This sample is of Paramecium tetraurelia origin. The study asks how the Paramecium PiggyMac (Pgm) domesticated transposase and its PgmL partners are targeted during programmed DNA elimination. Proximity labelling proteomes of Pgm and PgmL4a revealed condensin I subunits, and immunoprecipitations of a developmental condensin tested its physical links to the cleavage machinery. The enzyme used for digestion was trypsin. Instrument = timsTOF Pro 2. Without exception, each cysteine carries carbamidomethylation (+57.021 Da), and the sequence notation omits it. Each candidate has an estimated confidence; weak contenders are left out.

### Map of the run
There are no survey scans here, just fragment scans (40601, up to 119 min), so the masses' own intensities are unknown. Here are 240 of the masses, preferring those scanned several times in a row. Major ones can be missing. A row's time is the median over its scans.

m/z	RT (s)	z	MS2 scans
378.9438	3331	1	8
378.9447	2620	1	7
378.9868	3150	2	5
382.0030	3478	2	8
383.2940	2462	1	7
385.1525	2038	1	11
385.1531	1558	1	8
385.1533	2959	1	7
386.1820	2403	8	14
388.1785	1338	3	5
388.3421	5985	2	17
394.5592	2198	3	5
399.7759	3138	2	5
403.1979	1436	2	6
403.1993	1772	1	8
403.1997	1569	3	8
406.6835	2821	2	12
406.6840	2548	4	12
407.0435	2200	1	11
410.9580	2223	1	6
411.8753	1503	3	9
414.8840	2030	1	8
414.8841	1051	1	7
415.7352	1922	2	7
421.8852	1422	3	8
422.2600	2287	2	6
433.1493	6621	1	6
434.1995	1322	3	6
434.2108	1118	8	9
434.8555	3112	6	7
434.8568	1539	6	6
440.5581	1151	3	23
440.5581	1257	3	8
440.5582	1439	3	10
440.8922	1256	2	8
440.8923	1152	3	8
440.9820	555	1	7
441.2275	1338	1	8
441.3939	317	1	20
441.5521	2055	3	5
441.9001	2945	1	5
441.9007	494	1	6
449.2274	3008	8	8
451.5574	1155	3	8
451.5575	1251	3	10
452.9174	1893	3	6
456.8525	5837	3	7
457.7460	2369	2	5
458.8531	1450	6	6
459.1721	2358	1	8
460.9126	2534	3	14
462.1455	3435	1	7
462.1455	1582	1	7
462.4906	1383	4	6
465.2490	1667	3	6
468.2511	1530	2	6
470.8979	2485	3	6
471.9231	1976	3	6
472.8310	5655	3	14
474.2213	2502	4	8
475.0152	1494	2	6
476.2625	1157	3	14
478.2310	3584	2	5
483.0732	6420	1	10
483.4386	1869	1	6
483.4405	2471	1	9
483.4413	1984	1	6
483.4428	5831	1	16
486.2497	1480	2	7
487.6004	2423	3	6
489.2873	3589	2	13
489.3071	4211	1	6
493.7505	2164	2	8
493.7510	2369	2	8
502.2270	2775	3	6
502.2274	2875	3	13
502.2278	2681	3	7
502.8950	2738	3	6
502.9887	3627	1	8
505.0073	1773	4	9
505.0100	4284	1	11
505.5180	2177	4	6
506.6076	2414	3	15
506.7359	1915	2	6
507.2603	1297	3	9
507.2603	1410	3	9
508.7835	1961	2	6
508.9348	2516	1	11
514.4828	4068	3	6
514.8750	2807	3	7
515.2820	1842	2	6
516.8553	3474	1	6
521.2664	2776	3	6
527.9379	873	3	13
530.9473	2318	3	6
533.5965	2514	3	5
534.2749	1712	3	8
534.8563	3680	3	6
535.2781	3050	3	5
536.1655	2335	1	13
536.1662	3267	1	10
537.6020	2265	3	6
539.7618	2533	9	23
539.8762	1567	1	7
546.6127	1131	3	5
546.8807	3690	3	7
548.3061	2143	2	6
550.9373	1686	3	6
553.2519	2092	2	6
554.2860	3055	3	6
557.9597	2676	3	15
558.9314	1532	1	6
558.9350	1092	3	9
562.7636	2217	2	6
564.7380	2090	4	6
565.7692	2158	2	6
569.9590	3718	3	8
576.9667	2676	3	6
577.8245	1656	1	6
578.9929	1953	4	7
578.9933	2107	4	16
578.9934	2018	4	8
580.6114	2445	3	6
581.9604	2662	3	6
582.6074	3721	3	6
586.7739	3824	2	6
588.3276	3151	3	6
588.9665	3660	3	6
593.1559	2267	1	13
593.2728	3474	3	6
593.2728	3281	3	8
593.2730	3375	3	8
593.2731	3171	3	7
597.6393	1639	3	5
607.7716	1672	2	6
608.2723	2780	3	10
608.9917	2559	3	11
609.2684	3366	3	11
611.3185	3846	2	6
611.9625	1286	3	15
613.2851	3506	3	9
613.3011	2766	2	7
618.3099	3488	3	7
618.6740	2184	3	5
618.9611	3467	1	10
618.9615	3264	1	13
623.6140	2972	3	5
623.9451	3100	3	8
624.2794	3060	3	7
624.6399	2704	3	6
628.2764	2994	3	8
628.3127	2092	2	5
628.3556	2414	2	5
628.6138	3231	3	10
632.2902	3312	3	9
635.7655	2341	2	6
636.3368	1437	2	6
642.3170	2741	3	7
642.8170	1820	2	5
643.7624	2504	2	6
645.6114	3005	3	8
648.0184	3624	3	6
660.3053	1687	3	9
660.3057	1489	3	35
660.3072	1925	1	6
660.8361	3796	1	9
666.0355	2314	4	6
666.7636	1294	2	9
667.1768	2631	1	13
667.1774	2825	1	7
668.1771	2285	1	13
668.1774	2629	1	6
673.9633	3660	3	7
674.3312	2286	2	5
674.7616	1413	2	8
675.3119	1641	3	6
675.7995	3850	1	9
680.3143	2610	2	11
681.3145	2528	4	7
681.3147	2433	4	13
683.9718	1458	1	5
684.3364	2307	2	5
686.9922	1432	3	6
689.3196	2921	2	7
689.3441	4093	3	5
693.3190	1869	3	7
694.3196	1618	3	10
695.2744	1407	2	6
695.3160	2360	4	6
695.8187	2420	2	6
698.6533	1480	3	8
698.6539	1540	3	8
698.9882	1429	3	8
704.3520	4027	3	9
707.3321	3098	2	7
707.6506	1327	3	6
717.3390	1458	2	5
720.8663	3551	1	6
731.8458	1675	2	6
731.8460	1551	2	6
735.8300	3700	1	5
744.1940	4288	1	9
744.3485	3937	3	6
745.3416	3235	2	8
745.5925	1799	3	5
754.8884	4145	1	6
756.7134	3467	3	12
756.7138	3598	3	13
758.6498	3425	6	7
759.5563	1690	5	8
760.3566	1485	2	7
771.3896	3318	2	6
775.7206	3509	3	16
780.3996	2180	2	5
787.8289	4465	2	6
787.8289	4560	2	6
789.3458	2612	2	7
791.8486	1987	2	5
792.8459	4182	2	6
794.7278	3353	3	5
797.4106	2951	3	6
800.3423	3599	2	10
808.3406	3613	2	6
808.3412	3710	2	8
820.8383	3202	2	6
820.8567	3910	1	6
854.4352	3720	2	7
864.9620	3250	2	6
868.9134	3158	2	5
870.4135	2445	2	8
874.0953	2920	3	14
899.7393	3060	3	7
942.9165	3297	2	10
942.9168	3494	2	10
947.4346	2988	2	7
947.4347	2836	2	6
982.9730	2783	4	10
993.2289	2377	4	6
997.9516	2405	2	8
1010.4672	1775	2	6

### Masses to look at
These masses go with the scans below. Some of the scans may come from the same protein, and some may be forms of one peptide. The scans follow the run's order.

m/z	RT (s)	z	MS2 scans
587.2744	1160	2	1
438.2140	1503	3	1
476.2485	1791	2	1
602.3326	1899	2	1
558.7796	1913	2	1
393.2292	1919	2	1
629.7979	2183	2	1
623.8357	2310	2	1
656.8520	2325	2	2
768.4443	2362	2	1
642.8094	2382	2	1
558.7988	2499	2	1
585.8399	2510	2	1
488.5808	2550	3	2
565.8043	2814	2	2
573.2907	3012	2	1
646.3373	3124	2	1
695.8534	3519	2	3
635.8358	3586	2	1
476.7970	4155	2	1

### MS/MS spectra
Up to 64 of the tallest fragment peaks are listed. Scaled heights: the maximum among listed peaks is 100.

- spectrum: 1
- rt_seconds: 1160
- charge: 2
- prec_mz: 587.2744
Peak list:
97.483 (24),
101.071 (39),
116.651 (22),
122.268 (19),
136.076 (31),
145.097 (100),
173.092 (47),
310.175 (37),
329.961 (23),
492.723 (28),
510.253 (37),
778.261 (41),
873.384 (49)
Matched peaks:
  101.071 immonium Q
  136.076 immonium Y
  145.097 a2
  173.092 b2
  310.175 y2
  492.723 y8-17^2
  510.253 y4
  873.384 y7
Suggested sequence: TAQAYEAEYK
Confidence: fairly confident, 90%
From: Large ribosomal subunit protein uL30B (Rpl7-2, A0BD73) (or a close relative)

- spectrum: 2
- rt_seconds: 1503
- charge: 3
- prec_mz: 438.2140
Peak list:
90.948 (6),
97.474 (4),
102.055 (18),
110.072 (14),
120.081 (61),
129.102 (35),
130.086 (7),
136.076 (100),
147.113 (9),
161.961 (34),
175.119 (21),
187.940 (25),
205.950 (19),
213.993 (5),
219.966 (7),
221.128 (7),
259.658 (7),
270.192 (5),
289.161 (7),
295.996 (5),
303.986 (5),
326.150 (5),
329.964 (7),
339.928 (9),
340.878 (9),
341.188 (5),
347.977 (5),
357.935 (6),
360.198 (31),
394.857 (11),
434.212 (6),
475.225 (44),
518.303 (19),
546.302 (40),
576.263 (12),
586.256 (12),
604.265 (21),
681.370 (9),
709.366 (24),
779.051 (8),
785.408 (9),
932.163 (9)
Matched peaks:
  102.055 immonium E
  120.081 immonium F
  136.076 immonium Y
  175.119 y1
  270.192 b2
  289.161 y2
  360.198 y3
  475.225 y4
  518.303 a4
  546.302 b4
  586.256 y5-18
  604.265 y5
  681.370 a5
  709.366 b5
Suggested sequence: LREFYEDANR
Confidence: confident, 99%
From: Small ribosomal subunit protein eS1 (GSPATT00035275001, A0C5S9)

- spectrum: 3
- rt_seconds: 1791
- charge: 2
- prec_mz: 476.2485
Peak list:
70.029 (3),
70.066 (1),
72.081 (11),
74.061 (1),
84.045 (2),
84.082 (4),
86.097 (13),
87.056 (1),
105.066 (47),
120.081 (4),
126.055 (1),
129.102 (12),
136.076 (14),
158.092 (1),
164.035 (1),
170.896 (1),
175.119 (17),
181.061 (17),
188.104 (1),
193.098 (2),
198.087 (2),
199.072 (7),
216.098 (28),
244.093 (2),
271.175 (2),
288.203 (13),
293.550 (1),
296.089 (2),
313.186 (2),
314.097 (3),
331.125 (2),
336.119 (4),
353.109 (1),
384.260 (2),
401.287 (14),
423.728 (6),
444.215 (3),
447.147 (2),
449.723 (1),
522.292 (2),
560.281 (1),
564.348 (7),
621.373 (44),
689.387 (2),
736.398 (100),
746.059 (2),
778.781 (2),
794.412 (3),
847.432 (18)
Matched peaks:
  84.045 immonium Q-17
  86.097 immonium L/I
  136.076 immonium Y
  158.092 y1-17
  175.119 y1
  188.104 a2
  198.087 b2-18
  199.072 b2-17
  216.098 b2
  244.093 QD internal
  271.175 y2-17
  288.203 y2
  314.097 b3-17
  331.125 b3
  336.119 DGY internal
  384.260 y3-17
  401.287 y3
  423.728 y7-18^2
  564.348 y4
  621.373 y5
  736.398 y6
  847.432 y7-17
Suggested sequence: SQDGYILR
Confidence: confident, 99%
From: a variant or close relative of Small ribosomal subunit protein eS1 (GSPATT00035275001, A0C5S9)

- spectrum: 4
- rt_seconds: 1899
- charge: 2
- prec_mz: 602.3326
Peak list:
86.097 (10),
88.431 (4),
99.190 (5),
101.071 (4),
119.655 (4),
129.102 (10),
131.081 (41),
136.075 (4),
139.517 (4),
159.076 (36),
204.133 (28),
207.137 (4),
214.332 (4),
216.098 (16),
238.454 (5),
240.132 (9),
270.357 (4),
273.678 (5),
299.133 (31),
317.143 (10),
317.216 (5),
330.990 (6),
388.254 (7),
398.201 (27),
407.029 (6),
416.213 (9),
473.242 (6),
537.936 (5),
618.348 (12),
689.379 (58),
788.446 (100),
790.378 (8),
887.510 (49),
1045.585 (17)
Matched peaks: none
Suggested sequence: unidentified

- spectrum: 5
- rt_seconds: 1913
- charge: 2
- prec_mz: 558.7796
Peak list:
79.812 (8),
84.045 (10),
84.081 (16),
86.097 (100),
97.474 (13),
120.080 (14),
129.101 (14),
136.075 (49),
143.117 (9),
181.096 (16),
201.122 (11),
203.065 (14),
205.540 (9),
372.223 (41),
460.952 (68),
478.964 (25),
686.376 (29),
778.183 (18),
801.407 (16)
Matched peaks:
  84.045 immonium Q-17
  84.081 immonium K-17
  86.097 immonium L/I
  129.101 y1-18
  201.122 SL internal
  203.065 b2
  372.223 y3
  686.376 y6
  801.407 y7
Suggested sequence: SDLDSLNPQK
Confidence: fairly confident, 90%
From: Trichocyst matrix protein (GSPATT00020350001, A0DUG1)

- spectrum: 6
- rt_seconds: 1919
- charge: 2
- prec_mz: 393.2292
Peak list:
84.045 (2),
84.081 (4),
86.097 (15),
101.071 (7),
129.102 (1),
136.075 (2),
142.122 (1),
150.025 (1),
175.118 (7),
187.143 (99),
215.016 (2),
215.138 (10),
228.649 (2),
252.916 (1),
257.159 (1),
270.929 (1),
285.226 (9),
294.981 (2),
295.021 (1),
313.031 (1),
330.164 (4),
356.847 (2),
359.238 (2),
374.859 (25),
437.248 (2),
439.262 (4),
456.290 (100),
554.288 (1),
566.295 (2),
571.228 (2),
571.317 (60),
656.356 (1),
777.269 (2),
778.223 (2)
Matched peaks:
  86.097 immonium L/I
  175.118 y1
  187.143 a2
  215.138 b2
  228.649 y4^2
  330.164 b3
  359.238 y3
  439.262 y4-17
  456.290 y4
  554.288 y5-17
  571.317 y5
Suggested sequence: TIDPLAR
Confidence: fairly confident, 95%
From: Small ribosomal subunit protein eS1 (GSPATT00035275001, A0C5S9)

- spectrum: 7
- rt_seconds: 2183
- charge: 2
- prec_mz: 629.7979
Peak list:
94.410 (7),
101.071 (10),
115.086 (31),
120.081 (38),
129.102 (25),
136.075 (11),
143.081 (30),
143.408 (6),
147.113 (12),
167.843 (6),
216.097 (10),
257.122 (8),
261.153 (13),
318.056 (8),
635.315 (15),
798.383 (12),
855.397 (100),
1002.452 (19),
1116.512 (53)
Matched peaks:
  115.086 a2
  120.081 immonium F
  129.102 y1-18
  136.075 immonium Y
  143.081 b2
  147.113 y1
  257.122 b4
  261.153 y2
  635.315 y5
  798.383 y6
  855.397 y7
  1002.452 y8
  1116.512 y10
Suggested sequence: AAGGFGYTCINK
Confidence: confident, 99%
From: a variant or close relative of Small ribosomal subunit protein eS1 (GSPATT00035275001, A0C5S9)

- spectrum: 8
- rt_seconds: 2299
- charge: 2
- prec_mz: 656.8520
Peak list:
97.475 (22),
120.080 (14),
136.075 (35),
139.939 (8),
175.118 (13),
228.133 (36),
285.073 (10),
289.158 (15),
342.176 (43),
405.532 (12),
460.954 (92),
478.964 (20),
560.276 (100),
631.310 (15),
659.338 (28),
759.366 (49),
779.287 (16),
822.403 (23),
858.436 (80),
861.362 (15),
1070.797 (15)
Matched peaks:
  175.118 y1
  228.133 b2
  289.158 y2
  342.176 b3
  631.310 y5
  759.366 y6
  858.436 y7
Suggested sequence: INNIVQNIDNR
Confidence: confident, 99%
From: HTH psq-type domain-containing protein (GSPATT00012718001, A0D2E4)

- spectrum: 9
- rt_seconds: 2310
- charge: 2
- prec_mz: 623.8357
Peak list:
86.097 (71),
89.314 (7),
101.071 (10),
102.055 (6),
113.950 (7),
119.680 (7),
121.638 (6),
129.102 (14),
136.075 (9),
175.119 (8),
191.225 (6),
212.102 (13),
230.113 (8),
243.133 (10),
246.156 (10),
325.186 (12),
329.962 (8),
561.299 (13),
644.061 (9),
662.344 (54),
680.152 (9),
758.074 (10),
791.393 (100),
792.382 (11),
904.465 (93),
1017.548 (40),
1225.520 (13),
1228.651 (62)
Matched peaks:
  86.097 immonium L/I
  101.071 a1
  102.055 immonium E
  175.119 y1
  212.102 b2-18
  230.113 b2
  243.133 IE internal
  246.156 y2
  325.186 b3-18
  561.299 y5
  662.344 y6
  791.393 y7
  904.465 y8
  1017.548 y9
Suggested sequence: QTLIETSVEAR
Confidence: confident, 99%
From: a variant or close relative of Small ribosomal subunit protein eS1 (GSPATT00035275001, A0C5S9)

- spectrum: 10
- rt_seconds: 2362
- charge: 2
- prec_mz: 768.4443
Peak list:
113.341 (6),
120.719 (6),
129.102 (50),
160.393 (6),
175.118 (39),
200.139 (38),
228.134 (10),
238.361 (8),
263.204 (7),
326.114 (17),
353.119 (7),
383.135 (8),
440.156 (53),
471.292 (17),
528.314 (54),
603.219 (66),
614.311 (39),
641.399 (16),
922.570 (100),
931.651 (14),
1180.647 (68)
Matched peaks:
  129.102 y1-18
  200.139 a2
  228.134 b2
  471.292 y4
  528.314 y5
  614.311 b5
  641.399 y6
  922.570 y9
  1180.647 y11
Suggested sequence: NLKEEPLAIGPVQK
Confidence: fairly confident, 90%
From: a variant or close relative of Small ribosomal subunit protein uS5 (GSPATT00029722001, A0BKM4)

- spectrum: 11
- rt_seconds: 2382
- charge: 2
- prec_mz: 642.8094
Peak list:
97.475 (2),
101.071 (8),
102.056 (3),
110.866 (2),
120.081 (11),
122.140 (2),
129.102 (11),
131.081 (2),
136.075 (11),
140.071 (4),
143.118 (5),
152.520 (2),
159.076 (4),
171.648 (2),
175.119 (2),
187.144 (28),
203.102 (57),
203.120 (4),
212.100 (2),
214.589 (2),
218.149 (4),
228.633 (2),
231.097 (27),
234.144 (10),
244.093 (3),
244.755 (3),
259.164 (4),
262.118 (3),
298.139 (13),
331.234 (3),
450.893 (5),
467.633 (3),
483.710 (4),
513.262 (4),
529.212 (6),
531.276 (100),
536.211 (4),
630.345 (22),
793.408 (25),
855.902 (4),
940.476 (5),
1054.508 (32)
Matched peaks:
  102.056 immonium E
  120.081 immonium F
  129.102 y1-18
  136.075 immonium Y
  203.102 a2
  231.097 b2
  234.144 y2
  244.093 EGG internal
  262.118 GGF internal
  298.139 PAE internal
  513.262 y5-18
  531.276 y5
  630.345 y6
  793.408 y7
  940.476 y8
Suggested sequence: TEGGFYVPAESK
Confidence: confident, 99%
From: a variant or close relative of Large ribosomal subunit protein uL30B (Rpl7-2, A0BD73)

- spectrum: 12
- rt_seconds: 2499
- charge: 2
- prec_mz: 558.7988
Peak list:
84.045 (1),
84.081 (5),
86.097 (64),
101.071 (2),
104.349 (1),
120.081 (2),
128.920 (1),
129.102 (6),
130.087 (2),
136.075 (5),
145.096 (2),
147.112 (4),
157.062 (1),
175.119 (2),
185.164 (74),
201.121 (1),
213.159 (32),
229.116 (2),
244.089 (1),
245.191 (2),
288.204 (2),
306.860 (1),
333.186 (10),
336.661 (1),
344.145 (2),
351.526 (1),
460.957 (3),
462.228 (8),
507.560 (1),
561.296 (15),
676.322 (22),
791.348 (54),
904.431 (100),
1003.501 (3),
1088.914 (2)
Matched peaks:
  84.045 immonium E-18
  86.097 immonium L/I
  175.119 y1
  185.164 a2
  201.121 ID-28 internal
  213.159 b2
  229.116 ID internal
  333.186 y3
  344.145 IDD internal
  462.228 y4
  561.296 y5
  676.322 y6
  791.348 y7
  904.431 y8
  1003.501 y9
Suggested sequence: LVIDDVEGTR
Confidence: confident, 99%
From: a variant or close relative of Small ribosomal subunit protein eS1 (GSPATT00035275001, A0C5S9)

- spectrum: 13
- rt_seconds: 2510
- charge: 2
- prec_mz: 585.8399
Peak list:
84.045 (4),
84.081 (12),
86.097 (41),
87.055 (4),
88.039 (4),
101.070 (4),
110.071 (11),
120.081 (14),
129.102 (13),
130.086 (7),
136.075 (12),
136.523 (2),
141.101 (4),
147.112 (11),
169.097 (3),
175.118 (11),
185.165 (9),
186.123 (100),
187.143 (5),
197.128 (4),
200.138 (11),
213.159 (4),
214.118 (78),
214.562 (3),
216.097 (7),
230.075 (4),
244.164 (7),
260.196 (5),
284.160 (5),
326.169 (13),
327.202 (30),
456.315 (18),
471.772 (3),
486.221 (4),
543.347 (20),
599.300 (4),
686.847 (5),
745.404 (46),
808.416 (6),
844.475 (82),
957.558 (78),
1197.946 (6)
Matched peaks:
  84.081 immonium K-17
  86.097 immonium L/I
  87.055 a1
  88.039 immonium D
  129.102 y1-18
  130.086 y1-17
  147.112 y1
  185.165 VI-28 internal
  186.123 a2
  197.128 PV internal
  213.159 VI internal
  214.118 b2
  260.196 y2
  284.160 SPV internal
  327.202 b3
  456.315 y4
  543.347 y5
  745.404 y7
  844.475 y8
  957.558 y9
Suggested sequence: NVIVSDSPVIK
Confidence: confident, 99%
From: Sulfide:quinone oxidoreductase, mitochondrial (GSPATT00026170001, A0EEV6)

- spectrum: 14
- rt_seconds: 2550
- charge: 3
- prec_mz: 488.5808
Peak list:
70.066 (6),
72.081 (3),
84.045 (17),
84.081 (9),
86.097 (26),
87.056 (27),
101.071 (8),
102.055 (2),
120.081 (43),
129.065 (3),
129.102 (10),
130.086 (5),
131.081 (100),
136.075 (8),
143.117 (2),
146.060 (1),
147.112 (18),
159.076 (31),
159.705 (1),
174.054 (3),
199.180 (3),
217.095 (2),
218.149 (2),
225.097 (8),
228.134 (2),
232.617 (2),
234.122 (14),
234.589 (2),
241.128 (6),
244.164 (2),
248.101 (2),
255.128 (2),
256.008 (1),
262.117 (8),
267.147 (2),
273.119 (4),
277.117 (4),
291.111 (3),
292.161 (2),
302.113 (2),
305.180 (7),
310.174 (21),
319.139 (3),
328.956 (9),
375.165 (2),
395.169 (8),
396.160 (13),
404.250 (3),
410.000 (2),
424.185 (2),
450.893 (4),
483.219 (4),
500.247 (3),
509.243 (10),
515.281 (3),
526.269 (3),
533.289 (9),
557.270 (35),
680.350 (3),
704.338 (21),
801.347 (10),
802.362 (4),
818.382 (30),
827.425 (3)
Matched peaks:
  72.081 immonium V
  84.045 immonium E-18
  84.081 immonium K-17
  86.097 immonium L/I
  87.056 immonium N
  101.071 immonium Q
  102.055 immonium E
  120.081 immonium F
  129.102 y1-18
  130.086 y1-17
  147.112 y1
  218.149 y2
  225.097 b2
  255.128 b5^2
  267.147 y5^2
  305.180 y3
  396.160 b4
  404.250 y4
  424.185 FFE internal
  509.243 b5
  515.281 y5-18
  526.269 y9-17^2
  533.289 y5
  680.350 y6
  827.425 y7
Suggested sequence: SHGNIQFFEVSAK
Confidence: confident, 99%
From: Chromosome undetermined scaffold_13, whole genome shotgun sequence (rab_B30, Q3SD32)

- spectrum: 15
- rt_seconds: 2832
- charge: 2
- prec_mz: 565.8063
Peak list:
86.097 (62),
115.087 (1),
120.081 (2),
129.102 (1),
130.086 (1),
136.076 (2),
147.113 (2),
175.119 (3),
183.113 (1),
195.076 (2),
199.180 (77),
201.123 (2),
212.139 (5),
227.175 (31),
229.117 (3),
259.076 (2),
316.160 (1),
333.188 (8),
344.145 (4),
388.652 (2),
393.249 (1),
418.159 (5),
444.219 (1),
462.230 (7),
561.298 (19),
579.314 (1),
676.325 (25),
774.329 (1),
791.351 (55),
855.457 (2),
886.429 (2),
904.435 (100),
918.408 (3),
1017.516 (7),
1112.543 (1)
Matched peaks:
  86.097 immonium L/I
  175.119 y1
  199.180 a2
  201.123 ID-28 internal
  227.175 b2
  229.117 ID internal
  316.160 y3-17
  333.188 y3
  344.145 IDD internal
  444.219 y4-18
  462.230 y4
  561.298 y5
  676.325 y6
  774.329 y7-17
  791.351 y7
  886.429 y8-18
  904.435 y8
  1017.516 y9
Suggested sequence: LIIDDVEGTR
Confidence: confident, 99%
From: Small ribosomal subunit protein eS1 (GSPATT00035275001, A0C5S9)

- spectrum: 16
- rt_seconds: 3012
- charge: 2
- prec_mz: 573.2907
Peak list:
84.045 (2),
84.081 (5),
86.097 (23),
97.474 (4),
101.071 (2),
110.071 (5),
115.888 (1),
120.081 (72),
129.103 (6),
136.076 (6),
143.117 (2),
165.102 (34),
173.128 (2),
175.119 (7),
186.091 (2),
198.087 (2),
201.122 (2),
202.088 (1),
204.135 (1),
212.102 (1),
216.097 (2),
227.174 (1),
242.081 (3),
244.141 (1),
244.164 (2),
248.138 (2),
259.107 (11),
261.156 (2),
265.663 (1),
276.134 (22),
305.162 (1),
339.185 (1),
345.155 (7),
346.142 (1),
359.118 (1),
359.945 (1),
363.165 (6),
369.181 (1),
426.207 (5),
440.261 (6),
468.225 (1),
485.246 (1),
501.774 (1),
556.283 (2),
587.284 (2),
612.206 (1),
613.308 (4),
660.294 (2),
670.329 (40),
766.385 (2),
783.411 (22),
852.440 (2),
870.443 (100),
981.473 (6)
Matched peaks:
  84.045 immonium Q-17
  86.097 immonium L/I
  101.071 immonium Q
  120.081 immonium F
  136.076 immonium Y
  173.128 SL-28 internal
  175.119 y1
  198.087 QS-18 internal
  201.122 SL internal
  216.097 QS internal
  248.138 a2
  259.107 b2-17
  276.134 b2
  345.155 b3-18
  346.142 b3-17
  363.165 b3
  468.225 y3-17
  485.246 y3
  556.283 y4
  613.308 y5
  670.329 y6
  766.385 y7-17
  783.411 y7
  852.440 y8-18
  870.443 y8
  981.473 y9-17
Suggested sequence: FQSLGGAFYR
Confidence: confident, 99%
From: Chromosome undetermined scaffold_13, whole genome shotgun sequence (rab_B30, Q3SD32)

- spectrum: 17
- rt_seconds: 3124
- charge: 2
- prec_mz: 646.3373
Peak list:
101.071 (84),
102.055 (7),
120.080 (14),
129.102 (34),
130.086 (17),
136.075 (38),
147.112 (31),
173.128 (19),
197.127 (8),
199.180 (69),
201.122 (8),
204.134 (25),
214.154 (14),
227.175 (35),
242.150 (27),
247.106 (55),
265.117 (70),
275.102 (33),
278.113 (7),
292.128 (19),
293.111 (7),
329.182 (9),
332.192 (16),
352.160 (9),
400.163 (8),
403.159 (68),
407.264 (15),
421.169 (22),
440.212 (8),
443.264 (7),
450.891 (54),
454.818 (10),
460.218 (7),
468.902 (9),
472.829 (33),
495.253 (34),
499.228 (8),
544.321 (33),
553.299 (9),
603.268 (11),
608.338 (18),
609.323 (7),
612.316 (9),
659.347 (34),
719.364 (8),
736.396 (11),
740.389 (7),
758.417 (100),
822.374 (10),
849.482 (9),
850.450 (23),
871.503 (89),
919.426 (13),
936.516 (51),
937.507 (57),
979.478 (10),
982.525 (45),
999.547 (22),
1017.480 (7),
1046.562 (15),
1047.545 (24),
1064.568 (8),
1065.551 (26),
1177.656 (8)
Matched peaks:
  101.071 immonium Q
  102.055 a1
  120.080 immonium F
  129.102 y1-18
  130.086 y1-17
  136.075 immonium Y
  147.112 y1
  214.154 QI-28 internal
  242.150 QI internal
  265.117 a2
  275.102 b2-18
  292.128 YQ internal
  293.111 b2
  352.160 VDH internal
  403.159 b3-18
  407.264 y3
  421.169 b3
  499.228 VDHF internal
  544.321 y4
  659.347 y5
  758.417 y6
  871.503 y7
  982.525 y8-17
  999.547 y8
Suggested sequence: EYQIVDHFLK
Confidence: confident, 99%
From: Small ribosomal subunit protein uS5 (GSPATT00029722001, A0BKM4)
Probably co-isolated: ILQSLQIYQGK/2 at m/z 645.88, with y2 204.134, b2 227.175, y3 332.192, y4 495.253, y5 608.338, y6 736.396, y7 849.482, y8 936.516, y9 1064.568, y10 1177.656

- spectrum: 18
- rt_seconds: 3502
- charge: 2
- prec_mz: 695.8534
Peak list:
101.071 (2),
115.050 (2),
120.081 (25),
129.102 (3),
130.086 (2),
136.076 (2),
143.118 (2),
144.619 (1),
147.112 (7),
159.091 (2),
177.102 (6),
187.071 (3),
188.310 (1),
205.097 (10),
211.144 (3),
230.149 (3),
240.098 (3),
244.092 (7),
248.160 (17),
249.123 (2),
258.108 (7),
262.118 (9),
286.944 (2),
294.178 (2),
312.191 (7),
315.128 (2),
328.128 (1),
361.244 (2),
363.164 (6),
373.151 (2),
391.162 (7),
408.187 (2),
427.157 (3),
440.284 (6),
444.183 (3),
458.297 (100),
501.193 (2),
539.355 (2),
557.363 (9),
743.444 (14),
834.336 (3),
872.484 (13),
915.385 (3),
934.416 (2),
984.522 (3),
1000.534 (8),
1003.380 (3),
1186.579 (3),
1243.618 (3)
Matched peaks:
  101.071 immonium Q
  115.050 GG internal
  120.081 immonium F
  129.102 y1-18
  130.086 y1-17
  147.112 y1
  159.091 immonium W
  177.102 a2
  187.071 GE internal
  205.097 b2
  211.144 PL internal
  230.149 y2-18
  240.098 EQ-18 internal
  244.092 GGE internal
  248.160 y2
  258.108 EQ internal
  262.118 b3
  294.178 PLT-18 internal
  312.191 PLT internal
  315.128 GEQ internal
  361.244 y3
  363.164 a4
  373.151 b4-18
  391.162 b4
  440.284 y4-18
  458.297 y4
  539.355 y5-18
  557.363 y5
  743.444 y6
  834.336 b7
  872.484 y7
  1000.534 y8
  1243.618 y11
Suggested sequence: FGGEQEWVPLTK
Confidence: confident, 99%
From: Small ribosomal subunit protein uS5 (GSPATT00029722001, A0BKM4)

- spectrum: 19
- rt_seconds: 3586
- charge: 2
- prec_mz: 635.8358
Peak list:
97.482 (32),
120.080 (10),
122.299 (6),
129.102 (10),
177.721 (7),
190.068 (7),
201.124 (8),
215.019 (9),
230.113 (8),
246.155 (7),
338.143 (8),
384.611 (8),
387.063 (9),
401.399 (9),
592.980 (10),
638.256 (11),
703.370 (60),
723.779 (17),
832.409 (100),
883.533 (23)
Matched peaks:
  230.113 TQ internal
  246.155 y2
  703.370 y6
  832.409 y7
Suggested sequence: (pyro)-QTLIETQVEAR
Confidence: fairly confident, 90%
From: Small ribosomal subunit protein eS1 (GSPATT00035275001, A0C5S9)

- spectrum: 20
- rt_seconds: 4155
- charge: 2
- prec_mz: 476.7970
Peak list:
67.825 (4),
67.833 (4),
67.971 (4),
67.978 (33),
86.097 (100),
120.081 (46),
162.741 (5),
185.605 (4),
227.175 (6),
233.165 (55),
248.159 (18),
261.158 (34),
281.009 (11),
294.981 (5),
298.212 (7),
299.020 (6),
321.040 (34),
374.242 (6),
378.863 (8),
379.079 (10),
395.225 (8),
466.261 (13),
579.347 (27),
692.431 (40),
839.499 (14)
Matched peaks:
  86.097 immonium L/I
  120.081 immonium F
  227.175 II internal
  233.165 a2
  248.159 y2
  261.158 b2
  298.212 IIA internal
  374.242 b3
  395.225 y3
  466.261 y4
  579.347 y5
  692.431 y6
  839.499 y7
Suggested sequence: IFIIAFTK
Confidence: confident, 99%
From: Small ribosomal subunit protein eS1 (GSPATT00035275001, A0C5S9)

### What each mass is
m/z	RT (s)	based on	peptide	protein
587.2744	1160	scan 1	TAQAYEAEYK	Rpl7-2 (or a close relative)
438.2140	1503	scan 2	LREFYEDANR	Small ribosomal subunit protein eS1 (A0C5S9)
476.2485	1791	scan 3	SQDGYILR	a variant or close relative of Small ribosomal subunit protein eS1 (A0C5S9)
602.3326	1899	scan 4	no label	-
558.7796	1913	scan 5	SDLDSLNPQK	Trichocyst matrix protein (A0DUG1)
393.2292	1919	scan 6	TIDPLAR	Small ribosomal subunit protein eS1 (A0C5S9)
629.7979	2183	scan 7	AAGGFGYTCINK	a variant or close relative of Small ribosomal subunit protein eS1 (A0C5S9)
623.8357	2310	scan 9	QTLIETSVEAR	a variant or close relative of Small ribosomal subunit protein eS1 (A0C5S9)
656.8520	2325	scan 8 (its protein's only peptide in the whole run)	INNIVQNIDNR	HTH psq-type domain-containing protein (A0D2E4) (rests on one peptide)
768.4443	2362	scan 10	NLKEEPLAIGPVQK	a variant or close relative of Small ribosomal subunit protein uS5 (A0BKM4)
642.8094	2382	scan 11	TEGGFYVPAESK	a variant or close relative of Rpl7-2
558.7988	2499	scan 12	LVIDDVEGTR	a variant or close relative of Small ribosomal subunit protein eS1 (A0C5S9)
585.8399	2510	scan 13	NVIVSDSPVIK	Sulfide:quinone oxidoreductase, mitochondrial (A0EEV6)
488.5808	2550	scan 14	SHGNIQFFEVSAK	Chromosome undetermined scaffold_13, whole genome shotgun sequence (Q3SD32)
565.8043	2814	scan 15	LIIDDVEGTR	Small ribosomal subunit protein eS1 (A0C5S9)
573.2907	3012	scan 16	FQSLGGAFYR	Chromosome undetermined scaffold_13, whole genome shotgun sequence (Q3SD32)
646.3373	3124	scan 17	EYQIVDHFLK	Small ribosomal subunit protein uS5 (A0BKM4)
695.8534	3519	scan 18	FGGEQEWVPLTK	Small ribosomal subunit protein uS5 (A0BKM4)
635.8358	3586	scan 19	(pyro)-QTLIETQVEAR	Small ribosomal subunit protein eS1 (A0C5S9)
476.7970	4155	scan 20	IFIIAFTK	Small ribosomal subunit protein eS1 (A0C5S9)

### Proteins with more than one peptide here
- Scans 1 and 11: 2 peptides of Large ribosomal subunit protein uL30B (Rpl7-2, A0BD73) or of its close relatives.
- Scans 2, 3, 6, 7, 9, 12, 15, 19 and 20: 9 peptides of Small ribosomal subunit protein eS1 (GSPATT00035275001, A0C5S9) or of its close relatives.
- Scans 10, 17 and 18: 3 peptides of Small ribosomal subunit protein uS5 (GSPATT00029722001, A0BKM4) or of its close relatives.
- Scans 14 and 16: 2 peptides of Chromosome undetermined scaffold_13, whole genome shotgun sequence (rab_B30, Q3SD32). These scans cover residues 70-79 and 146-158 of its 206 residues.